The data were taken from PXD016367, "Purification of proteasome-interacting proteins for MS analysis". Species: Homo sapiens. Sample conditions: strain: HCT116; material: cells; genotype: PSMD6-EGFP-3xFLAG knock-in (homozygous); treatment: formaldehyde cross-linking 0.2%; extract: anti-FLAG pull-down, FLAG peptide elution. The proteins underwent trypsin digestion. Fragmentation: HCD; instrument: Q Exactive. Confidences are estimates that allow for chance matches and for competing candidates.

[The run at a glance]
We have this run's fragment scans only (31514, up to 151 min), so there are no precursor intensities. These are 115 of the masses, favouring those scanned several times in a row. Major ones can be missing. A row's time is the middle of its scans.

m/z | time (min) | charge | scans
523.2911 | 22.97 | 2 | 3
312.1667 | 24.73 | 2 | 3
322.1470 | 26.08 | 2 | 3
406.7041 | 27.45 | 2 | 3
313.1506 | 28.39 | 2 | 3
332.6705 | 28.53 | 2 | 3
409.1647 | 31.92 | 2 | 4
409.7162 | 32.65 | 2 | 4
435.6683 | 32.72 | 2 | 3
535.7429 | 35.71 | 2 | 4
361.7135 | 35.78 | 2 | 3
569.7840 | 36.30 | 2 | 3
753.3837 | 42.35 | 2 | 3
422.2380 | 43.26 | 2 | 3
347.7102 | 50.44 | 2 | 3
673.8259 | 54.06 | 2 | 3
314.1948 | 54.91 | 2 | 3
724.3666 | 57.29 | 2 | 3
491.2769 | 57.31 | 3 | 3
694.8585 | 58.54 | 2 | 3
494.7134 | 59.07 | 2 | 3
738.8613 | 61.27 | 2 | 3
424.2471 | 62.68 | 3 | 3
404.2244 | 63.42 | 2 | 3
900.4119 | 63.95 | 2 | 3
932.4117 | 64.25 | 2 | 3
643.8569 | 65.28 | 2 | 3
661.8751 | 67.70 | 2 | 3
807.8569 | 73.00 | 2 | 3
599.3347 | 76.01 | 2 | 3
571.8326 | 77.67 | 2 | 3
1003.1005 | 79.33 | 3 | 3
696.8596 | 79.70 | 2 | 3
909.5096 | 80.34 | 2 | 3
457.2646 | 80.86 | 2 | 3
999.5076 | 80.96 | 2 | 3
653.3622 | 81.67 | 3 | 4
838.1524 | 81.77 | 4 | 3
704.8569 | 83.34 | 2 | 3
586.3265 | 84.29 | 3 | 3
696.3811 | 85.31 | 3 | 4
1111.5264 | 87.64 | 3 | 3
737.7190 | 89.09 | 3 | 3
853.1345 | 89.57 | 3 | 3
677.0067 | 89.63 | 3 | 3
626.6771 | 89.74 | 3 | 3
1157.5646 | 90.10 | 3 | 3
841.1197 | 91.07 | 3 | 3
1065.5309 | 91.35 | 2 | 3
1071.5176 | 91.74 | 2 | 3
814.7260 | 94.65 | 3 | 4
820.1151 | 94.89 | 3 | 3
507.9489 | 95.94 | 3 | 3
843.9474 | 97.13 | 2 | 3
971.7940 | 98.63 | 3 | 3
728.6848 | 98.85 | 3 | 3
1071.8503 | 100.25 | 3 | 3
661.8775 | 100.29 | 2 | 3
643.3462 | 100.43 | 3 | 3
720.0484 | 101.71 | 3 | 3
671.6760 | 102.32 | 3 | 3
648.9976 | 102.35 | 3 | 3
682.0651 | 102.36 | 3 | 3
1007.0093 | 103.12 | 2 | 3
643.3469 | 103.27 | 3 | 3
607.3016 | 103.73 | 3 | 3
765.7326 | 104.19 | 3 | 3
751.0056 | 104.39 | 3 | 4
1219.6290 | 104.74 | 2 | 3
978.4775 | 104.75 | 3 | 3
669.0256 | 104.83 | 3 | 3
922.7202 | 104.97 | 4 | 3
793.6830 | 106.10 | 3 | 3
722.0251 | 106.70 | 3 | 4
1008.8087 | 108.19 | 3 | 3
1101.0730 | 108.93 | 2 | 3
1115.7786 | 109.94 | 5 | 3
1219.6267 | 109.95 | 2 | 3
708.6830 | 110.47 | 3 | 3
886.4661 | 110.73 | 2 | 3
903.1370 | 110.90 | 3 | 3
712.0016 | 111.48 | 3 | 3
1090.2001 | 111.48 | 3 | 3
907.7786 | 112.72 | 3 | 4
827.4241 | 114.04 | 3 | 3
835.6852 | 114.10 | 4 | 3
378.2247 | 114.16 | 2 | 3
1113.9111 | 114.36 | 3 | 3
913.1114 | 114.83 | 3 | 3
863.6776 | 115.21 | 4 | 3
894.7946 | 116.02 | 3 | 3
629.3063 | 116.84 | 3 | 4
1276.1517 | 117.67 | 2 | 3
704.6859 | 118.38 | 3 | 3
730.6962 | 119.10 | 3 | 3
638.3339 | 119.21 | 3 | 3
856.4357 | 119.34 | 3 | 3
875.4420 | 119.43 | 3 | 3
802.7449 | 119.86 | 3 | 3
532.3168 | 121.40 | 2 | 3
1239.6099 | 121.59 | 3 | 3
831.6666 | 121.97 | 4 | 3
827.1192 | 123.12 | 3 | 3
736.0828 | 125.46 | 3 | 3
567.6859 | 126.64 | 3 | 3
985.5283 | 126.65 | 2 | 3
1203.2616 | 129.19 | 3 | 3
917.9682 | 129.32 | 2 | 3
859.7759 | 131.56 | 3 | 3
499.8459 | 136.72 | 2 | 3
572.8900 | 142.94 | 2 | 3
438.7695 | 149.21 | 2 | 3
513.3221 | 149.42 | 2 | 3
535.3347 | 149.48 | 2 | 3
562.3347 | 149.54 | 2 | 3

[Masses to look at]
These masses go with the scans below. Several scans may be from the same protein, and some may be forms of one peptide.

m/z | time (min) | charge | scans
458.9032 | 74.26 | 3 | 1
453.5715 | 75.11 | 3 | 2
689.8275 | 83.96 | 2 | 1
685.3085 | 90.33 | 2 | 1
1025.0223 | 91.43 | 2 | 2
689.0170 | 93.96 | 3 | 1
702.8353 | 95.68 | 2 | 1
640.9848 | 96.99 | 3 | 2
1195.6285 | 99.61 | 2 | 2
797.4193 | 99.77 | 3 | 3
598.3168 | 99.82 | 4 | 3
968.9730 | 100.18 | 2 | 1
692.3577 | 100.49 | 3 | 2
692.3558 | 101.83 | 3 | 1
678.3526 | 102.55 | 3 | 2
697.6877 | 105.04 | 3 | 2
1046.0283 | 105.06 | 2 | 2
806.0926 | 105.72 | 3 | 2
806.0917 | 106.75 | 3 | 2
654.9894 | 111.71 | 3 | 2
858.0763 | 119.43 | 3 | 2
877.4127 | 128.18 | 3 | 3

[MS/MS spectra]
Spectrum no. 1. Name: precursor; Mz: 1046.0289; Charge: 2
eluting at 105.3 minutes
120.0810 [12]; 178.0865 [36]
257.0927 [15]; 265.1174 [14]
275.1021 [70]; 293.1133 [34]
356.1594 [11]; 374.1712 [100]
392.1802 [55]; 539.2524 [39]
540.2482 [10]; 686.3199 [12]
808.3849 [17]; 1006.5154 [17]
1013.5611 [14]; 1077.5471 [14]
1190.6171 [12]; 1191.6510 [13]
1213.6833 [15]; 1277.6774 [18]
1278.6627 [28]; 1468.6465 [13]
Assignments: [(120.08, "imm. F"), (178.09, "a1"), (265.12, "a2"), (275.10, "b2-18"), (293.11, "b2"), (374.17, "b3-18"), (392.18, "b3"), (539.25, "b4"), (686.32, "b5"), (808.38, "y6"), (1006.52, "y8"), (1013.56, "y9-64"), (1077.55, "y9"), (1213.68, "y11-64"), (1277.68, "y11")]
Best hit: [Acetyl]-YSVFFQSLAVVEQEM[Oxidation]KK
Estimated confidence: 90%
Source protein: 26S proteasome non-ATPase regulatory subunit 6 (PSMD6, Q15008)

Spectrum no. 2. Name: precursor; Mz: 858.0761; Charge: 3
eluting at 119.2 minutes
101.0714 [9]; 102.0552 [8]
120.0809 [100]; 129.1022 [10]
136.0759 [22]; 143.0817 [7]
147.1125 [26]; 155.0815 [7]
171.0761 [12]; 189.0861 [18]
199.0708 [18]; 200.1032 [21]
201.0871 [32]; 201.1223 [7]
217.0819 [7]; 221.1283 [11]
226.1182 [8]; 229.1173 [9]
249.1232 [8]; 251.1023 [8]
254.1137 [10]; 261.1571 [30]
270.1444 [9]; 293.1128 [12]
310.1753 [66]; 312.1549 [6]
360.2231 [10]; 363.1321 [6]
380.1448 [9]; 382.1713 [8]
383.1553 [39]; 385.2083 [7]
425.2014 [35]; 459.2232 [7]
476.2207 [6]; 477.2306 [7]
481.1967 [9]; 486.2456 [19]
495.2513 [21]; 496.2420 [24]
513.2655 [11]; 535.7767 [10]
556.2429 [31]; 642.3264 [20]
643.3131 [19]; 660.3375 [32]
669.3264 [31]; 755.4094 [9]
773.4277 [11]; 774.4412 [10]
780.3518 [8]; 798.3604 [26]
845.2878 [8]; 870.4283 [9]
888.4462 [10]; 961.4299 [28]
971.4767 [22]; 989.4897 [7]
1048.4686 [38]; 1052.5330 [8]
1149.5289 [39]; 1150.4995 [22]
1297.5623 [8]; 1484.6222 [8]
Assignments: [(101.07, "a1"), (102.06, "imm. E"), (120.08, "imm. F"), (129.10, "y1-18"), (136.08, "imm. Y"), (143.08, "AA internal"), (147.11, "y1"), (171.08, "ST-18 internal"), (189.09, "ST internal"), (199.07, "DT-18 internal"), (200.10, "b2"), (201.09, "AE internal"), (201.12, "TV internal"), (217.08, "DT internal"), (221.13, "TF-28 internal"), (229.12, "LD internal"), (249.12, "TF internal"), (251.10, "SY internal"), (254.11, "b3-17"), (261.16, "LF internal"), (293.11, "YE internal"), (310.18, "y2"), (380.14, "SYE internal"), (382.17, "b4-18"), (383.16, "b4-17"), (385.21, "AAEL internal"), (425.20, "y3"), (477.23, "FLDT internal"), (495.25, "b5-18"), (496.24, "b5-17"), (513.27, "b5"), (556.24, "y4"), (642.33, "b6-18"), (643.31, "b6-17"), (660.34, "b6"), (669.33, "y5"), (755.41, "b7-18"), (773.43, "b7"), (780.35, "y6-18"), (798.36, "y6"), (870.43, "b8-18"), (888.45, "b8"), (961.43, "y7"), (971.48, "b9-18"), (989.49, "b9"), (1048.47, "y8")]
Best hit: QAAELFLDTVSTFTSYELMDYK
Estimated confidence: 99%
Source protein: 26S proteasome non-ATPase regulatory subunit 6 (PSMD6, Q15008)

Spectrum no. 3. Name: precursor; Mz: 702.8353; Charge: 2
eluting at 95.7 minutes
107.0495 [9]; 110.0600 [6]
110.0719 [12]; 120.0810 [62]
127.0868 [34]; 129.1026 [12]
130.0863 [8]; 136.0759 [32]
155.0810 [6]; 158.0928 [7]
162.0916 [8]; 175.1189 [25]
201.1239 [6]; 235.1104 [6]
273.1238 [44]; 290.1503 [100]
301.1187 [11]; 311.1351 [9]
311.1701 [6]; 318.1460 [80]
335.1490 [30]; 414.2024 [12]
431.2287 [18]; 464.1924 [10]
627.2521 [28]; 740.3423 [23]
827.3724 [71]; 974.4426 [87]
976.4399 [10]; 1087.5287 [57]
Assignments: [(120.08, "imm. F"), (127.09, "a1"), (136.08, "imm. Y"), (155.08, "b1"), (158.09, "y1-17"), (175.12, "y1"), (201.12, "SL internal"), (290.15, "a2"), (301.12, "b2-17"), (318.15, "b2"), (335.15, "y2"), (414.20, "b3-17"), (431.23, "b3"), (464.19, "y3"), (627.25, "y4"), (740.34, "y5"), (827.37, "y6"), (974.44, "y7"), (1087.53, "y8")]
Best hit: [Delta:H(2)C(2)]-QYLFSLYEC[Carbamidomethyl]R
Estimated confidence: 80%
Lower-ranked matches: something unlisted (20%)
Source protein: 26S proteasome non-ATPase regulatory subunit 6 (PSMD6, Q15008), if the peptide is right

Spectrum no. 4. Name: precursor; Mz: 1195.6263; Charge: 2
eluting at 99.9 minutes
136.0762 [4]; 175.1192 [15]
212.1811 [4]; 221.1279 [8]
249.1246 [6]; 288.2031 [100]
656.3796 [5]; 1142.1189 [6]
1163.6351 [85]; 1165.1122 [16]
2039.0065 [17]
Assignments: [(136.08, "imm. Y"), (175.12, "y1"), (221.13, "a2"), (249.12, "b2"), (288.20, "y2"), (656.38, "y5")]
Best hit: TFVTYTVYVSM[Oxidation]IALERPDLR
Estimated confidence: 60%
Lower-ranked matches: something unlisted (40%)
Source protein: 26S proteasome non-ATPase regulatory subunit 6 (PSMD6, Q15008), if the peptide is right

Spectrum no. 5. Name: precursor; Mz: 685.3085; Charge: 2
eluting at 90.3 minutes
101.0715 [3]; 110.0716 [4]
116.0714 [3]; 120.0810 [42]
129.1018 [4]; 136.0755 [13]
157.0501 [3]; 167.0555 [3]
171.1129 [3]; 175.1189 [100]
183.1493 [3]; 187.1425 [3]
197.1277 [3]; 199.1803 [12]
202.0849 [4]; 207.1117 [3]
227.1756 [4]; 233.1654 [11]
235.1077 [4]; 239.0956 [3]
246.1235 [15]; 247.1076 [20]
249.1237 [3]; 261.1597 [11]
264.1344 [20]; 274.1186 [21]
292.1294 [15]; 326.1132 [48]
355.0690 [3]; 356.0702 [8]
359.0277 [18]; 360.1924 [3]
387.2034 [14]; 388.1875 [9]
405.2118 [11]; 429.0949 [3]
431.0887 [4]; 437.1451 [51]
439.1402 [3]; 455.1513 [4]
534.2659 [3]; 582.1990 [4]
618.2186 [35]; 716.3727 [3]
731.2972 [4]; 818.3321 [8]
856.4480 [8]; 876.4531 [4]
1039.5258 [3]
Assignments: [(101.07, "a1"), (120.08, "imm. F"), (136.08, "imm. Y"), (175.12, "y1"), (207.11, "FS-28 internal"), (233.17, "LF-28 internal"), (235.11, "FS internal"), (261.16, "LF internal"), (264.13, "a2"), (274.12, "b2-18"), (292.13, "b2"), (326.11, "y2"), (387.20, "b3-18"), (388.19, "b3-17"), (405.21, "b3"), (437.15, "y3-18"), (455.15, "y3"), (534.27, "b4-18"), (618.22, "y4"), (731.30, "y5"), (818.33, "y6")]
Best hit: QYLFSLYEC[Trioxidation]R
Estimated confidence: 90%
Source protein: 26S proteasome non-ATPase regulatory subunit 6 (PSMD6, Q15008)

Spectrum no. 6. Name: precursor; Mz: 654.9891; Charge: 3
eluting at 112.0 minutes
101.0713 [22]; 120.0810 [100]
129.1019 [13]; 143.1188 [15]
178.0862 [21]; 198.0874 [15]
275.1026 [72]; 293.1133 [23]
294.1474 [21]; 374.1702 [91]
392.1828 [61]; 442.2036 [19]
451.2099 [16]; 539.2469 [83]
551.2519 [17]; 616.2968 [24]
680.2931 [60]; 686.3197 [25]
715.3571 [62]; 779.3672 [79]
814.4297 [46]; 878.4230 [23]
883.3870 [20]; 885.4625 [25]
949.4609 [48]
Against scan 1, this peptide measures about 128.10 Da lighter. Shared peaks include scan 1's b2, b3, b4 and b5. Moved by the same mass: that scan's y6 to 680.29 (y5 here), y8 to 878.42 (y7 here), y9 to 949.46 (y8 here).
Assignments: [(101.07, "imm. Q"), (120.08, "imm. F"), (129.10, "y1-18"), (178.09, "a1"), (275.10, "b2-18"), (293.11, "b2"), (294.15, "y2"), (374.17, "b3-18"), (392.18, "b3"), (539.25, "b4"), (551.25, "y4"), (616.30, "y5-64"), (680.29, "y5"), (686.32, "b5"), (779.37, "y6"), (814.43, "y7-64"), (878.42, "y7"), (883.39, "b7-18"), (885.46, "y8-64"), (949.46, "y8")]
Best hit: [Acetyl]-YSVFFQSLAVVEQEM[Oxidation]K
Estimated confidence: 90%
Source protein: 26S proteasome non-ATPase regulatory subunit 6 (PSMD6, Q15008)

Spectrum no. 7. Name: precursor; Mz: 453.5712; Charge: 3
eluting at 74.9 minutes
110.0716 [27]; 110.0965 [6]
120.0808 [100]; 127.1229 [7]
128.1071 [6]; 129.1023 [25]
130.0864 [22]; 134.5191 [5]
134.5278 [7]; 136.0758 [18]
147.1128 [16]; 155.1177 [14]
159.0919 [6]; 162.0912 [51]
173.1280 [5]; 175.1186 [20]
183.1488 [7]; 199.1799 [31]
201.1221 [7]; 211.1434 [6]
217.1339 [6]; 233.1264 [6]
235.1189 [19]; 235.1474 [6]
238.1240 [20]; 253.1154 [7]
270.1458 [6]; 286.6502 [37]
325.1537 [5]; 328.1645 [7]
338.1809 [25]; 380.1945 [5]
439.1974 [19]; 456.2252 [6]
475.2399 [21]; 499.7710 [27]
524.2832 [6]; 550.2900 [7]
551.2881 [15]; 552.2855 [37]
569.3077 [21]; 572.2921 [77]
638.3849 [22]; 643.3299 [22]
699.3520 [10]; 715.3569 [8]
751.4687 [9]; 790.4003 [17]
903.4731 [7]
Assignments: [(110.07, "imm. H"), (120.08, "imm. F"), (127.12, "a1"), (136.08, "imm. Y"), (155.12, "b1"), (159.09, "imm. W"), (175.12, "y1"), (235.12, "PH internal"), (238.12, "y3^2"), (253.12, "b2-17"), (270.15, "b2"), (286.65, "y4^2"), (338.18, "y2"), (439.20, "b3-17"), (456.23, "b3"), (475.24, "y3"), (552.29, "b4-17"), (569.31, "b4"), (572.29, "y4"), (643.33, "y5"), (699.35, "b5-17"), (790.40, "y6")]
Best hit: [Delta:H(2)C(2)]-KDWLFAPHYR
Estimated confidence: 90%
Source protein: 26S proteasome non-ATPase regulatory subunit 6 (PSMD6, Q15008)

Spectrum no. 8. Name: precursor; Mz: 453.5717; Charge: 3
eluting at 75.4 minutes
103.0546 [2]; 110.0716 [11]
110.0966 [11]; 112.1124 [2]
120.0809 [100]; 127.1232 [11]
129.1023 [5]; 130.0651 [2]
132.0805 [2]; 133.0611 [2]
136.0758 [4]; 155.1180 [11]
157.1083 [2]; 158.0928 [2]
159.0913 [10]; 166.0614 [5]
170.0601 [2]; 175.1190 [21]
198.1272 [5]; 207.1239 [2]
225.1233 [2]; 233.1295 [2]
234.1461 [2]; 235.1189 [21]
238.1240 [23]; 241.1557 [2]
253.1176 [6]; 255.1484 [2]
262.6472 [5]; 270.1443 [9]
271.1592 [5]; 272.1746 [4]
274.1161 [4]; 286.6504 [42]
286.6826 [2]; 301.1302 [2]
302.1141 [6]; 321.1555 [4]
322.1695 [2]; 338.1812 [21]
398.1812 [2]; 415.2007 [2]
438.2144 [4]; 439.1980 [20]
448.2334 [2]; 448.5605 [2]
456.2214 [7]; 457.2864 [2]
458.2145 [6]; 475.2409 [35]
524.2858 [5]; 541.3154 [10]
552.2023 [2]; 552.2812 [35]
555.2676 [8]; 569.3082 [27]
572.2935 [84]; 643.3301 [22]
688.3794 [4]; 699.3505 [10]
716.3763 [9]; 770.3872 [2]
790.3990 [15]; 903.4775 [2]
Same precursor as scan 7. The peaks in common include scan 7's y1, y2, y3, y3^2, y4, y4^2, y5 and y6.
Assignments: [(110.07, "imm. H"), (120.08, "imm. F"), (127.12, "a1"), (136.08, "imm. Y"), (155.12, "b1"), (157.11, "y1-18"), (158.09, "y1-17"), (159.09, "imm. W"), (175.12, "y1"), (207.12, "PH-28 internal"), (235.12, "PH internal"), (238.12, "y3^2"), (253.12, "b2-17"), (270.14, "b2"), (274.12, "DW-28 internal"), (286.65, "y4^2"), (301.13, "HY internal"), (302.11, "DW internal"), (321.16, "y2-17"), (322.17, "y5^2"), (338.18, "y2"), (398.18, "PHY internal"), (415.20, "DWL internal"), (438.21, "b3-18"), (439.20, "b3-17"), (456.22, "b3"), (458.21, "y3-17"), (475.24, "y3"), (541.32, "a4"), (552.28, "b4-17"), (555.27, "y4-17"), (569.31, "b4"), (572.29, "y4"), (643.33, "y5"), (688.38, "a5"), (699.35, "b5-17"), (716.38, "b5"), (770.39, "b6-17"), (790.40, "y6"), (903.48, "y7")]
Best hit: [Delta:H(2)C(2)]-KDWLFAPHYR
Estimated confidence: 90%
Source protein: 26S proteasome non-ATPase regulatory subunit 6 (PSMD6, Q15008)

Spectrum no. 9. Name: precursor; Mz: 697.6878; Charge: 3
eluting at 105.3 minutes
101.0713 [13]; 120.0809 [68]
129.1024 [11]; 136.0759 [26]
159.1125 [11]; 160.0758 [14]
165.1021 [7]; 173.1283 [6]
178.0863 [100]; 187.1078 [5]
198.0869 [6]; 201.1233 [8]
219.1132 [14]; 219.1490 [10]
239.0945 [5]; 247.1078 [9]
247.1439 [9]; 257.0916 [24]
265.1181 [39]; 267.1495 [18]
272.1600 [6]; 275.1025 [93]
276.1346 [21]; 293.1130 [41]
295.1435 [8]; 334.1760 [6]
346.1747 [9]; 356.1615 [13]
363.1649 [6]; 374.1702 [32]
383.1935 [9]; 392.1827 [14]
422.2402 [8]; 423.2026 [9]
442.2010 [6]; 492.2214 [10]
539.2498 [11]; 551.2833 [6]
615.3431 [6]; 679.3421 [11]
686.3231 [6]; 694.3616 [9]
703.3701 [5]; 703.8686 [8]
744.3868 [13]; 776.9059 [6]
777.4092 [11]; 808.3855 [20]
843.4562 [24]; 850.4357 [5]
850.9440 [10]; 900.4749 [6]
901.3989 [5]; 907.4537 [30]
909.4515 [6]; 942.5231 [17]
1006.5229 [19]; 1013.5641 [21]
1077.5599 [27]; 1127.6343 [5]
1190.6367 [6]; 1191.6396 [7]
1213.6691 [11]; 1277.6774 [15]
The same neutral mass as scan 1, at another charge and at about the same time. Shared peaks include scan 1's b2, b3, b4, b5, y6, y8, y9 and y11.
Assignments: [(101.07, "imm. Q"), (120.08, "imm. F"), (129.10, "y1-18"), (136.08, "imm. Y"), (159.11, "SV-28 internal"), (173.13, "SL-28 internal"), (178.09, "a1"), (187.11, "SV internal"), (201.12, "SL internal"), (219.15, "VF-28 internal"), (247.14, "VF internal"), (265.12, "a2"), (267.15, "FF-28 internal"), (272.16, "SLA internal"), (275.10, "b2-18"), (276.13, "FQ internal"), (293.11, "b2"), (295.14, "FF internal"), (334.18, "SVF internal"), (363.16, "FQS internal"), (374.17, "b3-18"), (392.18, "b3"), (422.24, "y3"), (423.20, "FFQ internal"), (539.25, "b4"), (551.28, "y4"), (615.34, "y5-64"), (679.34, "y5"), (686.32, "b5"), (694.36, "y12-18^2"), (703.37, "y12^2"), (703.87, "y12^2 M+1"), (744.39, "y6-64"), (776.91, "y13^2"), (777.41, "y13^2 M+1"), (808.39, "y6"), (843.46, "y7-64"), (850.44, "y14^2"), (850.94, "y14^2 M+1"), (901.40, "b7"), (907.45, "y7"), (942.52, "y8-64"), (1006.52, "y8"), (1013.56, "y9-64"), (1077.56, "y9"), (1190.64, "y10"), (1191.64, "y10 M+1"), (1213.67, "y11-64"), (1277.68, "y11")]
Best hit: [Acetyl]-YSVFFQSLAVVEQEM[Oxidation]KK
Estimated confidence: 90%
Source protein: 26S proteasome non-ATPase regulatory subunit 6 (PSMD6, Q15008)

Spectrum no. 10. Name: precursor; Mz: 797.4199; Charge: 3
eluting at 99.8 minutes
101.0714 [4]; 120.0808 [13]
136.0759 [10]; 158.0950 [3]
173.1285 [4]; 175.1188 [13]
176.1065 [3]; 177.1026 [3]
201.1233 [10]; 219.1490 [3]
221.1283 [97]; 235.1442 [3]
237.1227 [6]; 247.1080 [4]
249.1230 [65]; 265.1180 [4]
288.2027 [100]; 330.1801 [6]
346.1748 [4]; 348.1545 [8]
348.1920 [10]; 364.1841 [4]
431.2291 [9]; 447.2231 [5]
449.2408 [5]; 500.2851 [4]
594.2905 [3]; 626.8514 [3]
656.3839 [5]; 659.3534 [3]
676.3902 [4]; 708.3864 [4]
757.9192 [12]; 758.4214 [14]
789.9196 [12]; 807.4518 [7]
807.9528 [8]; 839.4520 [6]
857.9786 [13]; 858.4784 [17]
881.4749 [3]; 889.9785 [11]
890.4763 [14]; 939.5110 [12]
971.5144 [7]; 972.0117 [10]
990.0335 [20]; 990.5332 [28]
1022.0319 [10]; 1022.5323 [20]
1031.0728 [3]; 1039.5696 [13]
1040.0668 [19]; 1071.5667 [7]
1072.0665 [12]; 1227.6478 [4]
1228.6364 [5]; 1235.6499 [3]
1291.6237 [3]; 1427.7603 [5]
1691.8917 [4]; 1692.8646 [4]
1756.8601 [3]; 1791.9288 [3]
Assignments: [(120.08, "imm. F"), (136.08, "imm. Y"), (158.10, "y1-17"), (173.13, "VT-28 internal"), (175.12, "y1"), (201.12, "VT internal"), (221.13, "a2"), (237.12, "TY-28 internal"), (247.11, "TY-18 internal"), (249.12, "b2"), (265.12, "TY internal"), (288.20, "y2"), (330.18, "b3-18"), (346.17, "VTY-18 internal"), (348.19, "b3"), (364.18, "VTY internal"), (431.23, "b4-18"), (449.24, "b4"), (500.29, "y4"), (594.29, "b5-18"), (656.38, "y5"), (676.39, "y12-64^2"), (708.39, "y12^2"), (757.92, "y13-64^2"), (758.42, "y13-64^2 M+1"), (789.92, "y13^2"), (807.45, "y14-64^2"), (807.95, "y14-64^2 M+1"), (839.45, "y14^2"), (857.98, "y15-64^2"), (858.48, "y15-64^2 M+1"), (889.98, "y15^2"), (890.48, "y15^2 M+1"), (939.51, "y16-64^2"), (971.51, "y16^2"), (972.01, "y16^2 M+1"), (990.03, "y17-64^2"), (990.53, "y17-64^2 M+1"), (1022.03, "y17^2"), (1022.53, "y17^2 M+1"), (1039.57, "y18-64^2"), (1040.07, "y18-64^2 M+1"), (1071.57, "y18^2"), (1072.07, "y18^2 M+1")]
Best hit: TFVTYTVYVSM[Oxidation]IALERPDLR
Estimated confidence: 99%
Source protein: 26S proteasome non-ATPase regulatory subunit 6 (PSMD6, Q15008)

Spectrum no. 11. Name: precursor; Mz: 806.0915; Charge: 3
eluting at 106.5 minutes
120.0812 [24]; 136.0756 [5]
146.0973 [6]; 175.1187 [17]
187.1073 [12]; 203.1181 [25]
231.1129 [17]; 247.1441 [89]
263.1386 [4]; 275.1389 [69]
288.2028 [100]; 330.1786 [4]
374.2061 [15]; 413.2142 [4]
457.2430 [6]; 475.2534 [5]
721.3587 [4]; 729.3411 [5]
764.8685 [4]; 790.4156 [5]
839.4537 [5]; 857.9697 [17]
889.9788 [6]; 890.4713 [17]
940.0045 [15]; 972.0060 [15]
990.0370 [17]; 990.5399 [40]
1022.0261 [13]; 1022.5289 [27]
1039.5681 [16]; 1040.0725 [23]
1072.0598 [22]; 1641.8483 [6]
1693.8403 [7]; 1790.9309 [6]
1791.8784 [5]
Assignments: [(120.08, "imm. F"), (136.08, "imm. Y"), (175.12, "y1"), (187.11, "VS internal"), (247.14, "a2"), (263.14, "VY internal"), (275.14, "b2"), (288.20, "y2"), (374.21, "b3"), (457.24, "b4-18"), (475.25, "b4"), (721.36, "b6-18"), (839.45, "y14^2"), (889.98, "y15^2"), (990.04, "y17-64^2"), (990.54, "y17-64^2 M+1"), (1022.03, "y17^2"), (1022.53, "y17^2 M+1")]
Best hit: [Delta:H(2)C(2)]-TFVTYTVYVSM[Oxidation]IALERPDLR
Estimated confidence: 35%
Lower-ranked matches: something unlisted (65%)
Source protein: 26S proteasome non-ATPase regulatory subunit 6 (PSMD6, Q15008), if the peptide is right

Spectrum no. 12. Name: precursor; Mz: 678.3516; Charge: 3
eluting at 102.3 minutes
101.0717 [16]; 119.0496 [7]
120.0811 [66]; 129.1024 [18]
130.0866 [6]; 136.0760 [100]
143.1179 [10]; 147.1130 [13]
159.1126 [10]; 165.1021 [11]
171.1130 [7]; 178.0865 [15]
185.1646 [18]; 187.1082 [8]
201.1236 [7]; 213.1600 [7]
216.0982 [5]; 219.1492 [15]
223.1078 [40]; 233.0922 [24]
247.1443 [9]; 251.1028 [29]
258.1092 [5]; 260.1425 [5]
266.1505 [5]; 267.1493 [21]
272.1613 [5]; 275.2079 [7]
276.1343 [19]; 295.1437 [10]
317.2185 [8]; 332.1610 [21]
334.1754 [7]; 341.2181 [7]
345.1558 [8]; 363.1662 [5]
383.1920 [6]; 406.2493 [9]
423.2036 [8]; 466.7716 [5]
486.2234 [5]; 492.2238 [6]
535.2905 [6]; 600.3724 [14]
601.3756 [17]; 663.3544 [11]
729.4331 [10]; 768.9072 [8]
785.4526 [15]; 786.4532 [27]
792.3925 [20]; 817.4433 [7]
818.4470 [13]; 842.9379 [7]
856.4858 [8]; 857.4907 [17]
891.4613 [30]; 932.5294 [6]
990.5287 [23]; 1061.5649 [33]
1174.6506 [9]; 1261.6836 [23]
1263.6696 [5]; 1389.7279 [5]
Assignments: [(101.07, "imm. Q"), (120.08, "imm. F"), (129.10, "y1-18"), (130.09, "y1-17"), (136.08, "imm. Y"), (143.12, "AV-28 internal"), (147.11, "y1"), (159.11, "SV-28 internal"), (171.11, "AV internal"), (187.11, "SV internal"), (201.12, "SL internal"), (216.10, "QS internal"), (219.15, "VF-28 internal"), (223.11, "a2"), (233.09, "b2-18"), (247.14, "VF internal"), (251.10, "b2"), (258.11, "EQ internal"), (260.14, "MK internal"), (267.15, "FF-28 internal"), (272.16, "SLA internal"), (275.21, "y2"), (276.13, "FQ internal"), (295.14, "FF internal"), (332.16, "b3-18"), (334.18, "SVF internal"), (345.16, "FQS-18 internal"), (363.17, "FQS internal"), (406.25, "y3"), (423.20, "FFQ internal"), (486.22, "VEQE internal"), (535.29, "y4"), (663.35, "y5"), (768.91, "y13^2"), (792.39, "y6"), (891.46, "y7"), (990.53, "y8"), (1061.56, "y9"), (1174.65, "y10"), (1261.68, "y11")]
Best hit: YSVFFQSLAVVEQEMKK
Estimated confidence: 99%
Source protein: 26S proteasome non-ATPase regulatory subunit 6 (PSMD6, Q15008)

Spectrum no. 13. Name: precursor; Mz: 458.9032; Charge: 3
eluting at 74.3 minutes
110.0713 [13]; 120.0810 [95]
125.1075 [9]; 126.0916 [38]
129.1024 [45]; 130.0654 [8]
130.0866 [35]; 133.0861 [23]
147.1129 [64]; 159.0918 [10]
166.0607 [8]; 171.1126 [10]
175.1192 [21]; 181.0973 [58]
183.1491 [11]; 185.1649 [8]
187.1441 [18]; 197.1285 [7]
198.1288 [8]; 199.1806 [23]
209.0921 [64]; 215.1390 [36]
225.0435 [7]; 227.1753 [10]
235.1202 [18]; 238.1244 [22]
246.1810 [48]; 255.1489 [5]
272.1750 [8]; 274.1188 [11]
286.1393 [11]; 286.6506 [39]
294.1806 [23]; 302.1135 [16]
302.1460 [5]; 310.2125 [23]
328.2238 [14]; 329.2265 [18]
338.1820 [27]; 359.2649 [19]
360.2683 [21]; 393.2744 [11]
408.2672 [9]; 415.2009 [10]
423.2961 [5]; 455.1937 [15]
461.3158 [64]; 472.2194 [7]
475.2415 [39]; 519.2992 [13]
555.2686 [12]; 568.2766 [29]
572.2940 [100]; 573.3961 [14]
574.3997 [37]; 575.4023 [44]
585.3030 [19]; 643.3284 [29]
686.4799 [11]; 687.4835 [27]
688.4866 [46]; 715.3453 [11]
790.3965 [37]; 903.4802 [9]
Compared with scan 8, the neutral mass is about 15.99 Da heavier. The peaks in common include that scan's y2, y3, y3^2, y4, y4^2, y5, y6 and y7. Moved by the same mass: scan 8's b1 to 171.11, b2 to 286.14, b3 to 472.22, b4 to 585.30.
Assignments: [(110.07, "imm. H"), (120.08, "imm. F"), (159.09, "imm. W"), (171.11, "b1"), (175.12, "y1"), (238.12, "y3^2"), (286.14, "b2"), (286.65, "y4^2"), (338.18, "y2"), (415.20, "DWL internal"), (455.19, "b3-17"), (472.22, "b3"), (475.24, "y3"), (555.27, "y4-17"), (568.28, "b4-17"), (572.29, "y4"), (585.30, "b4"), (643.33, "y5"), (715.35, "b5-17"), (790.40, "y6"), (903.48, "y7")]
Best hit: [Acetyl]-KDWLFAPHYR
Estimated confidence: 80%
Lower-ranked matches: something unlisted (20%)
Source protein: 26S proteasome non-ATPase regulatory subunit 6 (PSMD6, Q15008), if the peptide is right

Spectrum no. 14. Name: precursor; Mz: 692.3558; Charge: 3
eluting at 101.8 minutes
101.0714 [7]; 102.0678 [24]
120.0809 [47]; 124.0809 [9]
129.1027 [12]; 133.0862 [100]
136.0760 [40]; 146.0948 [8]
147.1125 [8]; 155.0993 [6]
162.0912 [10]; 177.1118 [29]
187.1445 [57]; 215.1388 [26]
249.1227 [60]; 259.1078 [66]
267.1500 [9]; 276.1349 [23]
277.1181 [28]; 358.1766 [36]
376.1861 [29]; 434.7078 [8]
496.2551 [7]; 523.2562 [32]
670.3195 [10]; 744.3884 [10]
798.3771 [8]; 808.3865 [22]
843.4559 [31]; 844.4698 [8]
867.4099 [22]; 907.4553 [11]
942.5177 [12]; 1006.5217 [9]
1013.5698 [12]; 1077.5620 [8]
Compared with scan 9, the neutral mass is about 16.00 Da lighter. Recurring here: that scan's y6, y7, y8 and y9. Shifted by that mass: that scan's b2 to 277.12, b3 to 376.19, b4 to 523.26, b5 to 670.32.
Assignments: [(101.07, "imm. Q"), (120.08, "imm. F"), (129.10, "y1-18"), (136.08, "imm. Y"), (147.11, "y1"), (162.09, "a1"), (249.12, "a2"), (259.11, "b2-18"), (276.13, "FQ internal"), (277.12, "b2"), (358.18, "b3-18"), (376.19, "b3"), (523.26, "b4"), (670.32, "b5"), (744.39, "y6-64"), (798.38, "b6"), (808.39, "y6"), (843.46, "y7-64"), (867.41, "b7-18"), (907.46, "y7"), (1006.52, "y8"), (1077.56, "y9")]
Best hit: [Delta:H(2)C(2)]-YSVFFQSLAVVEQEM[Oxidation]KK
Estimated confidence: 90%
Source protein: 26S proteasome non-ATPase regulatory subunit 6 (PSMD6, Q15008)

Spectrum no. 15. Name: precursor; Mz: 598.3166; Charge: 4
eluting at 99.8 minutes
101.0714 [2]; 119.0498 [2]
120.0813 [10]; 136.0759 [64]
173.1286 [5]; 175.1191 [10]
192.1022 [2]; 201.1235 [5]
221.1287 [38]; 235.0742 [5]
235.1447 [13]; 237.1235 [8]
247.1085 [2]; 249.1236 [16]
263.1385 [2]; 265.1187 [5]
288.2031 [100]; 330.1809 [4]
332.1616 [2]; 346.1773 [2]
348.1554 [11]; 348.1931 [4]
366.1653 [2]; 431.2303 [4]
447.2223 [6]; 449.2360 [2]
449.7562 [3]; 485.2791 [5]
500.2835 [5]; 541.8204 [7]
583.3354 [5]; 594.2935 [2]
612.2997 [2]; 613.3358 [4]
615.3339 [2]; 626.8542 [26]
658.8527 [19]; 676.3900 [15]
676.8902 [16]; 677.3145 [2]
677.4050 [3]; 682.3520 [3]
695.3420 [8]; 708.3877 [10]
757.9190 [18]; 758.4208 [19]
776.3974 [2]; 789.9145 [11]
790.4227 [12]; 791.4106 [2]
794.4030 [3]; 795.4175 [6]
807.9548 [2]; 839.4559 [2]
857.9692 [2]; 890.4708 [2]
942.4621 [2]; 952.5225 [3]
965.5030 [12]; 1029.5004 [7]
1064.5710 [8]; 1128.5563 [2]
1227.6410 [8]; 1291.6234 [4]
The same neutral mass as scan 10, at another charge and at about the same time. The peaks in common include scan 10's b3, b4, y1, y2, y4, y12^2, y13^2 and y14^2.
Assignments: [(120.08, "imm. F"), (136.08, "imm. Y"), (173.13, "VT-28 internal"), (175.12, "y1"), (201.12, "VT internal"), (221.13, "a2"), (235.07, "SM[Oxidation] internal"), (235.14, "VY-28 internal"), (237.12, "TY-28 internal"), (247.11, "TY-18 internal"), (249.12, "b2"), (263.14, "VY internal"), (265.12, "TY internal"), (288.20, "y2"), (330.18, "b3-18"), (332.16, "M[Oxidation]IA internal"), (348.16, "TYT-18 internal"), (348.19, "b3"), (366.17, "TYT internal"), (431.23, "b4-18"), (449.24, "b4"), (449.76, "y7^2"), (485.28, "y8^2"), (500.28, "y4"), (541.82, "y9^2"), (583.34, "y10-64^2"), (594.29, "b5-18"), (612.30, "b5"), (615.33, "y10^2"), (626.85, "y11-64^2"), (658.85, "y11^2"), (676.39, "y12-64^2"), (676.89, "y12-64^2 M+1"), (695.34, "b6-18"), (708.39, "y12^2"), (757.92, "y13-64^2"), (758.42, "y13-64^2 M+1"), (789.91, "y13^2"), (790.42, "y13^2 M+1"), (794.40, "b7-18"), (839.46, "y14^2"), (952.52, "y8-17")]
Best hit: TFVTYTVYVSM[Oxidation]IALERPDLR
Estimated confidence: 99%
Source protein: 26S proteasome non-ATPase regulatory subunit 6 (PSMD6, Q15008)

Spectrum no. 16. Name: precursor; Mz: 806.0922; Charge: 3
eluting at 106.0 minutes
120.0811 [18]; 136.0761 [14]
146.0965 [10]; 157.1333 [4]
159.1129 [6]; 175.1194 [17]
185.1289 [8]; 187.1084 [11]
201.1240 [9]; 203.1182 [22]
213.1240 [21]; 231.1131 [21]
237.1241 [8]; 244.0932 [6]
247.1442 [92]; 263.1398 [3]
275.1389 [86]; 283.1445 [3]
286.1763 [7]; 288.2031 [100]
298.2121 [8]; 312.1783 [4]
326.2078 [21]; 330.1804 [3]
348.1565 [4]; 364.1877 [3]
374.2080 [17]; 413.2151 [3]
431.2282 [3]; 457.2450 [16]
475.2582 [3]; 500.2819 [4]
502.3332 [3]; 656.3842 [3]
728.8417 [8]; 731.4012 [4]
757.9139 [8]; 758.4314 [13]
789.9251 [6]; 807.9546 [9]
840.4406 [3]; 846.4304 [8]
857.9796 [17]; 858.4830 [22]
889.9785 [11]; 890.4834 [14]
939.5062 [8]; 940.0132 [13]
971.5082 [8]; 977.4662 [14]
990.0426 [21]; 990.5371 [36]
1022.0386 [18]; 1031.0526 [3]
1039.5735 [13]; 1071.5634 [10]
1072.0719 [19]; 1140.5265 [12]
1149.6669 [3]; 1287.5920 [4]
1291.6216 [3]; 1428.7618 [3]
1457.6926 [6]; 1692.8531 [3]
Assignments: [(120.08, "imm. F"), (136.08, "imm. Y"), (157.13, "IA-28 internal"), (159.11, "VS-28 internal"), (175.12, "y1"), (185.13, "IA internal"), (187.11, "VS internal"), (201.12, "VT internal"), (247.14, "a2"), (263.14, "VY internal"), (275.14, "b2"), (288.20, "y2"), (298.21, "IAL internal"), (348.16, "SM[Oxidation]I internal"), (364.19, "VTY internal"), (374.21, "b3"), (457.25, "b4-18"), (475.26, "b4"), (500.28, "y4"), (656.38, "y5"), (789.93, "y13^2"), (857.98, "y15-64^2"), (858.48, "y15-64^2 M+1"), (889.98, "y15^2"), (890.48, "y15^2 M+1"), (939.51, "y16-64^2"), (940.01, "y16-64^2 M+1"), (971.51, "y16^2"), (1022.04, "y17^2"), (1039.57, "y18-64^2"), (1071.56, "y18^2"), (1072.07, "y18^2 M+1")]
Best hit: [Delta:H(2)C(2)]-TFVTYTVYVSM[Oxidation]IALERPDLR
Estimated confidence: 35%
Lower-ranked matches: something unlisted (65%)
Source protein: 26S proteasome non-ATPase regulatory subunit 6 (PSMD6, Q15008), if the peptide is right

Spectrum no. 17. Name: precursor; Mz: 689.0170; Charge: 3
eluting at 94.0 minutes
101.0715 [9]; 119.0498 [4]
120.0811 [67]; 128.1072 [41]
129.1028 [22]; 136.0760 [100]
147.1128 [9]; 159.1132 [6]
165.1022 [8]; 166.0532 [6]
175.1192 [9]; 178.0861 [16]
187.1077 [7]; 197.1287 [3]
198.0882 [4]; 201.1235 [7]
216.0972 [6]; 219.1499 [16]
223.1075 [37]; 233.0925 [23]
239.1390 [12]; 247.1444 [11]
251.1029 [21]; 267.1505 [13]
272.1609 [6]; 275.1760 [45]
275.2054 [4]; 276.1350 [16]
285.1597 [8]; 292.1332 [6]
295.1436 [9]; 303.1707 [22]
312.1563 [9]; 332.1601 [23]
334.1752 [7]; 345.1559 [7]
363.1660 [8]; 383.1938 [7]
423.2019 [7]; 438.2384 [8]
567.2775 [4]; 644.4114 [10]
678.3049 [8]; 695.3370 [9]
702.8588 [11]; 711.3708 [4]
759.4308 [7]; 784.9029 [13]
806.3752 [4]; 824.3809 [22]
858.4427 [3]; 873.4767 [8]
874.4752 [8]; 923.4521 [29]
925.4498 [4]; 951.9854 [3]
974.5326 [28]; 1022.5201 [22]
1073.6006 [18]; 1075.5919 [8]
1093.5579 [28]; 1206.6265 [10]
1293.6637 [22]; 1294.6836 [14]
Relative to scan 12, this peptide measures about 32.00 Da heavier. Shared peaks include that scan's b2, y1 and y2. Moved by the same mass: scan 12's y3 to 438.24, y4 to 567.28, y5 to 695.34, y6 to 824.38, y7 to 923.45.
Assignments: [(101.07, "imm. Q"), (120.08, "imm. F"), (129.10, "y1-18"), (136.08, "imm. Y"), (147.11, "y1"), (159.11, "SV-28 internal"), (187.11, "SV internal"), (198.09, "QS-18 internal"), (201.12, "SL internal"), (216.10, "QS internal"), (219.15, "VF-28 internal"), (223.11, "a2"), (233.09, "b2-18"), (247.14, "VF internal"), (251.10, "b2"), (267.15, "FF-28 internal"), (272.16, "SLA internal"), (275.21, "y2"), (276.14, "FQ internal"), (292.13, "M[Dioxidation]K internal"), (295.14, "FF internal"), (332.16, "b3-18"), (334.18, "SVF internal"), (345.16, "FQS-18 internal"), (363.17, "FQS internal"), (423.20, "FFQ internal"), (438.24, "y3"), (567.28, "y4"), (678.30, "y5-17"), (695.34, "y5"), (702.86, "y12-17^2"), (711.37, "y12^2"), (784.90, "y13^2"), (806.38, "y6-18"), (824.38, "y6"), (858.44, "y14^2"), (923.45, "y7"), (1022.52, "y8"), (1093.56, "y9"), (1206.63, "y10"), (1293.66, "y11")]
Best hit: YSVFFQSLAVVEQEM[Dioxidation]KK
Estimated confidence: 90%
Source protein: 26S proteasome non-ATPase regulatory subunit 6 (PSMD6, Q15008)

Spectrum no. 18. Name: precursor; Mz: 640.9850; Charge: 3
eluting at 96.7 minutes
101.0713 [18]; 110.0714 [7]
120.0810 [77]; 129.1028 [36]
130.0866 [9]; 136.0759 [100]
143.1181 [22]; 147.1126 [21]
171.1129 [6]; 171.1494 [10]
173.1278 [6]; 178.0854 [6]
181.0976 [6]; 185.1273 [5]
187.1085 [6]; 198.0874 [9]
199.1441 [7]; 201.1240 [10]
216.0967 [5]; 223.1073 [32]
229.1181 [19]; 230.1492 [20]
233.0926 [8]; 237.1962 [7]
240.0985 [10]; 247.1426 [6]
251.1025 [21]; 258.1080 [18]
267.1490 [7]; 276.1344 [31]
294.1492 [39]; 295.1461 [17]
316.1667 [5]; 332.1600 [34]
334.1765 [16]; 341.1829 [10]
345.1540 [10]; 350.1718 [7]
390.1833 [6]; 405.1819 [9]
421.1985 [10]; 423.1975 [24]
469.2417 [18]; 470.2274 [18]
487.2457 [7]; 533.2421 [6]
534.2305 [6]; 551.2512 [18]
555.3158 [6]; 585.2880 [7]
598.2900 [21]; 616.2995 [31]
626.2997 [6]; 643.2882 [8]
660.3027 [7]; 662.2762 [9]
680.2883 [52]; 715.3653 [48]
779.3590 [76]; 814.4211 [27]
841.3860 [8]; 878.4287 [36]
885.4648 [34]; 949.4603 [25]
Against scan 6, this peptide measures about 42.01 Da lighter. Shared peaks include that scan's y2, y4, y5, y6, y7 and y8. Shifted by that mass: that scan's b2 to 251.10, b3 to 350.17.
Assignments: [(101.07, "imm. Q"), (120.08, "imm. F"), (129.10, "y1-18"), (130.09, "y1-17"), (136.08, "imm. Y"), (143.12, "AV-28 internal"), (147.11, "y1"), (171.11, "AV internal"), (171.15, "VV-28 internal"), (173.13, "SL-28 internal"), (185.13, "LA internal"), (187.11, "SV internal"), (198.09, "QS-18 internal"), (199.14, "VV internal"), (201.12, "SL internal"), (216.10, "QS internal"), (223.11, "a2"), (229.12, "VE internal"), (230.15, "y2-64"), (233.09, "b2-18"), (240.10, "EQ-18 internal"), (247.14, "VF internal"), (251.10, "b2"), (258.11, "EQ internal"), (267.15, "FF-28 internal"), (276.13, "FQ internal"), (294.15, "y2"), (295.15, "FF internal"), (316.17, "SVF-18 internal"), (332.16, "b3-18"), (334.18, "SVF internal"), (350.17, "b3"), (390.18, "y6^2"), (405.18, "y3-18"), (423.20, "y3"), (533.24, "y4-18"), (534.23, "y4-17"), (551.25, "y4"), (626.30, "b5-18"), (662.28, "y5-18"), (680.29, "y5"), (715.37, "y6-64"), (779.36, "y6"), (841.39, "b7-18"), (878.43, "y7"), (885.46, "y8-64"), (949.46, "y8")]
Best hit: YSVFFQSLAVVEQEM[Oxidation]K
Estimated confidence: 99%
Source protein: 26S proteasome non-ATPase regulatory subunit 6 (PSMD6, Q15008)

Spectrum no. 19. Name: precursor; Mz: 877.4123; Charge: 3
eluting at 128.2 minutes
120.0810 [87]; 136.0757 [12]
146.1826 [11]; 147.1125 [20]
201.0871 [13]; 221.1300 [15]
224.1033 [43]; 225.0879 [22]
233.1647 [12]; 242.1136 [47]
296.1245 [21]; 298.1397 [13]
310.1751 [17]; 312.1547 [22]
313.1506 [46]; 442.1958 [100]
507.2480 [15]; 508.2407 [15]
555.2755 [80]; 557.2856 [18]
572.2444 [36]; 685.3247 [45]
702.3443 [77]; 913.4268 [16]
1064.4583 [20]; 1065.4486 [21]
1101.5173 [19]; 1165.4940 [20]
Assignments: [(120.08, "imm. F"), (136.08, "imm. Y"), (147.11, "y1"), (201.09, "AE internal"), (224.10, "b2-18"), (225.09, "b2-17"), (242.11, "b2"), (296.12, "b3-17"), (310.18, "y2"), (313.15, "b3"), (442.20, "b4"), (508.24, "y4-64"), (555.28, "b5"), (572.24, "y4"), (685.32, "y5"), (702.34, "b6"), (913.43, "b8-17"), (1064.46, "y8"), (1165.49, "y9")]
Best hit: [Acetyl]-QAAELFLDTVSTFTSYELM[Oxidation]DYK
Estimated confidence: 90%
Source protein: 26S proteasome non-ATPase regulatory subunit 6 (PSMD6, Q15008)

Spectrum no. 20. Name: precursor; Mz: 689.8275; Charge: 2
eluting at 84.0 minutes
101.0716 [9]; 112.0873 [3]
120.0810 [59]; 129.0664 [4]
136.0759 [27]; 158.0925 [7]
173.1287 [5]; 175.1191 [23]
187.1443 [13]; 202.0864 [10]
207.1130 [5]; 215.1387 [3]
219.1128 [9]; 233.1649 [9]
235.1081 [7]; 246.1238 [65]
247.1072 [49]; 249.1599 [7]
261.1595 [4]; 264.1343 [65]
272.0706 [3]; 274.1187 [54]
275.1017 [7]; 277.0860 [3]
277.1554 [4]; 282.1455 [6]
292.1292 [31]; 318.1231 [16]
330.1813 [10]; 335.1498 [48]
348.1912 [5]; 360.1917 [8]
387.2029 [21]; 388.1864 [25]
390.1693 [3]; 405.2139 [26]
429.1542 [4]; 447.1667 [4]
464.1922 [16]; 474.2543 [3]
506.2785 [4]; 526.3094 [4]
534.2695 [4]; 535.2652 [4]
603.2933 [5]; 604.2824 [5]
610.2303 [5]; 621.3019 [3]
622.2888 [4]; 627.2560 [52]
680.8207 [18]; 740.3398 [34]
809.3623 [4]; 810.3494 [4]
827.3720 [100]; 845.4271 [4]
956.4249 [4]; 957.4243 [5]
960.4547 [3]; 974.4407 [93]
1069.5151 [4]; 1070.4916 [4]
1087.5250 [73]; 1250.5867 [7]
Relative to scan 5, this peptide measures about 9.04 Da heavier. Recurring here: that scan's b2, b3 and y1. Shifted by that mass: that scan's y2 to 335.15, y3 to 464.19, y4 to 627.26, y5 to 740.34, y6 to 827.37.
Assignments: [(101.07, "a1"), (112.09, "imm. R-17"), (120.08, "imm. F"), (136.08, "imm. Y"), (158.09, "y1-17"), (175.12, "y1"), (207.11, "FS-28 internal"), (233.16, "LF-28 internal"), (235.11, "FS internal"), (249.16, "YL-28 internal"), (261.16, "LF internal"), (264.13, "a2"), (274.12, "b2-18"), (275.10, "b2-17"), (277.16, "YL internal"), (292.13, "b2"), (318.12, "y2-17"), (330.18, "LFS-18 internal"), (335.15, "y2"), (348.19, "LFS internal"), (387.20, "b3-18"), (388.19, "b3-17"), (405.21, "b3"), (447.17, "y3-17"), (464.19, "y3"), (534.27, "b4-18"), (610.23, "y4-17"), (621.30, "b5-18"), (622.29, "b5-17"), (627.26, "y4"), (680.82, "precursor-18^2"), (740.34, "y5"), (809.36, "y6-18"), (810.35, "y6-17"), (827.37, "y6"), (956.42, "y7-18"), (957.42, "y7-18 M+1"), (974.44, "y7"), (1069.52, "y8-18"), (1070.49, "y8-17"), (1087.53, "y8"), (1250.59, "y9")]
Best hit: QYLFSLYEC[Carbamidomethyl]R
Estimated confidence: 99%
Source protein: 26S proteasome non-ATPase regulatory subunit 6 (PSMD6, Q15008)

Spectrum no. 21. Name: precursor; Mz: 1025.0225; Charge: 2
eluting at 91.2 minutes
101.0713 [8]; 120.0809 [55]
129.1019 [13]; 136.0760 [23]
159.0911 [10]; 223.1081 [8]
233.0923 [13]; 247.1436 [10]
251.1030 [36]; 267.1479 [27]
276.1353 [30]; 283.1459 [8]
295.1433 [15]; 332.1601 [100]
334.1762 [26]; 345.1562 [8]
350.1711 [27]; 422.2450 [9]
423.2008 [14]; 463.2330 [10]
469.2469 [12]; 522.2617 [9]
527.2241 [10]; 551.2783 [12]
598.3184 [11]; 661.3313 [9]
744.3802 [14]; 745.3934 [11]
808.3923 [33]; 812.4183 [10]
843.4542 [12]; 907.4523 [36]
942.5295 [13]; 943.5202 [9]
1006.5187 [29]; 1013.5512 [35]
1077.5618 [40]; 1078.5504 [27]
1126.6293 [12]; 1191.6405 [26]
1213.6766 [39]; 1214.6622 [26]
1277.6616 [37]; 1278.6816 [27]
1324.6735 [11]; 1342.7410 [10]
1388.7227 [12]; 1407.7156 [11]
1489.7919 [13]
Against scan 12, the neutral mass is about 16.00 Da heavier. Recurring here: scan 12's b2. Moved by the same mass: that scan's y3 to 422.25, y4 to 551.28, y6 to 808.39, y7 to 907.45, y8 to 1006.52.
Assignments: [(101.07, "imm. Q"), (120.08, "imm. F"), (129.10, "y1-18"), (136.08, "imm. Y"), (223.11, "a2"), (233.09, "b2-18"), (247.14, "VF internal"), (251.10, "b2"), (267.15, "FF-28 internal"), (276.14, "FQ internal"), (295.14, "FF internal"), (332.16, "b3-18"), (334.18, "SVF internal"), (350.17, "b3"), (422.25, "y3"), (423.20, "FFQ internal"), (551.28, "y4"), (661.33, "y5-18"), (808.39, "y6"), (843.45, "y7-64"), (907.45, "y7"), (942.53, "y8-64"), (1006.52, "y8"), (1077.56, "y9"), (1213.68, "y11-64"), (1277.66, "y11"), (1388.72, "y12-17")]
Best hit: YSVFFQSLAVVEQEM[Oxidation]KK
Estimated confidence: 99%
Source protein: 26S proteasome non-ATPase regulatory subunit 6 (PSMD6, Q15008)

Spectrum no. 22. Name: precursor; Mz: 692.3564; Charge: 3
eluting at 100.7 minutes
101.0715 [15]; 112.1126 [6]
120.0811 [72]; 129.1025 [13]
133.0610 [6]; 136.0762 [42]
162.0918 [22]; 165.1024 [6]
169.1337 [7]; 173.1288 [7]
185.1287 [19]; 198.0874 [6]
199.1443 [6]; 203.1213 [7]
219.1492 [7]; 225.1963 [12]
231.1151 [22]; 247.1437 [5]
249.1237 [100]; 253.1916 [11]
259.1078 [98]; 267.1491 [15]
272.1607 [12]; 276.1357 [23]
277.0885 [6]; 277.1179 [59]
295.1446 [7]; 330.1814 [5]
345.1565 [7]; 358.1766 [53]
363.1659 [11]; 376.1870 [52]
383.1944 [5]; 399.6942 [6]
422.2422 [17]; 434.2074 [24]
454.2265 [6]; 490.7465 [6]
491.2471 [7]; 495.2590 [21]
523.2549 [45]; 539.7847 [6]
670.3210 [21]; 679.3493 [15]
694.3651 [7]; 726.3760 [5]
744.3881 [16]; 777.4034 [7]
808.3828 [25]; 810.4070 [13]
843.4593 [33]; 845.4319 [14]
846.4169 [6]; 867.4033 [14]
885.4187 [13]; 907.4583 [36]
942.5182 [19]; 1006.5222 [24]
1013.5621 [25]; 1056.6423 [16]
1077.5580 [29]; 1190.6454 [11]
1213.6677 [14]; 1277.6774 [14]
The same precursor as scan 14. Recurring here: scan 14's b2, b3, b4, b5, y6, y7, y8 and y9.
Assignments: [(101.07, "imm. Q"), (120.08, "imm. F"), (129.10, "y1-18"), (136.08, "imm. Y"), (162.09, "a1"), (185.13, "LA internal"), (199.14, "VV internal"), (219.15, "VF-28 internal"), (247.14, "VF internal"), (249.12, "a2"), (259.11, "b2-18"), (267.15, "FF-28 internal"), (272.16, "SLA internal"), (276.14, "FQ internal"), (277.12, "b2"), (295.14, "FF internal"), (345.16, "FQS-18 internal"), (358.18, "b3-18"), (363.17, "FQS internal"), (376.19, "b3"), (422.24, "y3"), (454.23, "y7^2"), (495.26, "a4"), (523.25, "b4"), (670.32, "b5"), (679.35, "y5"), (694.37, "y12-18^2"), (744.39, "y6-64"), (808.38, "y6"), (843.46, "y7-64"), (867.40, "b7-18"), (885.42, "b7"), (907.46, "y7"), (942.52, "y8-64"), (1006.52, "y8"), (1013.56, "y9-64"), (1077.56, "y9"), (1190.65, "y10"), (1277.68, "y11")]
Best hit: [Delta:H(2)C(2)]-YSVFFQSLAVVEQEM[Oxidation]KK
Estimated confidence: 90%
Source protein: 26S proteasome non-ATPase regulatory subunit 6 (PSMD6, Q15008)

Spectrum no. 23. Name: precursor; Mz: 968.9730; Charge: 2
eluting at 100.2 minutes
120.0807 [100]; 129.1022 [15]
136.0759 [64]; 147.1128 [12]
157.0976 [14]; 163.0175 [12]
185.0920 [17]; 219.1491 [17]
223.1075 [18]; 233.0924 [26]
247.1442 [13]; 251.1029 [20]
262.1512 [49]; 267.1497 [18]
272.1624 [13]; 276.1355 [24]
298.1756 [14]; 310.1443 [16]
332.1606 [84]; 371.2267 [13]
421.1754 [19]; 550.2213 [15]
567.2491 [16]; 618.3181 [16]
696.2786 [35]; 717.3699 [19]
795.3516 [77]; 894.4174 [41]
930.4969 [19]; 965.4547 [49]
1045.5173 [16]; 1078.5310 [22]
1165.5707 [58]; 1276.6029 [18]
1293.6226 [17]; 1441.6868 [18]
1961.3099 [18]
Against scan 17, the neutral mass is about 128.10 Da lighter. Recurring here: that scan's b2 and y1. Moved by the same mass: that scan's y3 to 310.14 (y2 here), y5 to 567.25 (y4 here), y6 to 696.28 (y5 here), y7 to 795.35 (y6 here), y8 to 894.42 (y7 here).
Assignments: [(120.08, "imm. F"), (129.10, "y1-18"), (136.08, "imm. Y"), (147.11, "y1"), (219.15, "VF-28 internal"), (223.11, "a2"), (233.09, "b2-18"), (247.14, "VF internal"), (251.10, "b2"), (310.14, "y2"), (332.16, "b3-18"), (371.23, "SLAV internal"), (421.18, "y3-18"), (550.22, "y4-17"), (567.25, "y4"), (696.28, "y5"), (795.35, "y6"), (894.42, "y7"), (965.45, "y8"), (1078.53, "y9"), (1165.57, "y10"), (1276.60, "y11-17"), (1293.62, "y11")]
Best hit: YSVFFQSLAVVEQEM[Dioxidation]K
Estimated confidence: 90%
Source protein: 26S proteasome non-ATPase regulatory subunit 6 (PSMD6, Q15008)

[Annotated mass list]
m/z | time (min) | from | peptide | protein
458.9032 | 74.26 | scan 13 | [Acetyl]-KDWLFAPHYR (uncertain) | PSMD6, if the peptide is right
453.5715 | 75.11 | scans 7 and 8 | [Delta:H(2)C(2)]-KDWLFAPHYR | PSMD6
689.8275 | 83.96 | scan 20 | QYLFSLYEC[Carbamidomethyl]R | PSMD6
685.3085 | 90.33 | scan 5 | QYLFSLYEC[Trioxidation]R | PSMD6
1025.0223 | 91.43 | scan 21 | YSVFFQSLAVVEQEM[Oxidation]KK | PSMD6
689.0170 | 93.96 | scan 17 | YSVFFQSLAVVEQEM[Dioxidation]KK | PSMD6
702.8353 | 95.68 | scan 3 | [Delta:H(2)C(2)]-QYLFSLYEC[Carbamidomethyl]R (uncertain) | PSMD6, if the peptide is right
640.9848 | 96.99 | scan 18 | YSVFFQSLAVVEQEM[Oxidation]K | PSMD6
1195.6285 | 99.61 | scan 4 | TFVTYTVYVSM[Oxidation]IALERPDLR (uncertain) | PSMD6, if the peptide is right
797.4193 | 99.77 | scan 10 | TFVTYTVYVSM[Oxidation]IALERPDLR | PSMD6
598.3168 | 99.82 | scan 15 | TFVTYTVYVSM[Oxidation]IALERPDLR | PSMD6
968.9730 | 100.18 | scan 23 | YSVFFQSLAVVEQEM[Dioxidation]K | PSMD6
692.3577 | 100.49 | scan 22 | [Delta:H(2)C(2)]-YSVFFQSLAVVEQEM[Oxidation]KK | PSMD6
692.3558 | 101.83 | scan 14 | [Delta:H(2)C(2)]-YSVFFQSLAVVEQEM[Oxidation]KK | PSMD6
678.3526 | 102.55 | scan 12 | YSVFFQSLAVVEQEMKK | PSMD6
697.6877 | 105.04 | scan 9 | [Acetyl]-YSVFFQSLAVVEQEM[Oxidation]KK | PSMD6
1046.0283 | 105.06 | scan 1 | [Acetyl]-YSVFFQSLAVVEQEM[Oxidation]KK | PSMD6
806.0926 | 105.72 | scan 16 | [Delta:H(2)C(2)]-TFVTYTVYVSM[Oxidation]IALERPDLR (only a guess) | PSMD6, if the peptide is right
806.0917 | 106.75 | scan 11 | [Delta:H(2)C(2)]-TFVTYTVYVSM[Oxidation]IALERPDLR (only a guess) | PSMD6, if the peptide is right
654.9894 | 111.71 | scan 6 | [Acetyl]-YSVFFQSLAVVEQEM[Oxidation]K | PSMD6
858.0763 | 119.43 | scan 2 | QAAELFLDTVSTFTSYELMDYK | PSMD6
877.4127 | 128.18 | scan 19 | [Acetyl]-QAAELFLDTVSTFTSYELM[Oxidation]DYK | PSMD6

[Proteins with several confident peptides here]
- Scans 1, 2, 5, 6, 7, 8, 9, 10, 12, 14, 15, 17, 18, 19, 20, 21, 22 and 23: 6 peptides of 26S proteasome non-ATPase regulatory subunit 6 (PSMD6, Q15008). These scans cover residues 196-237 and 258-293 of its 389 residues. Scans 3, 4, 11, 13 and 16 may belong here too.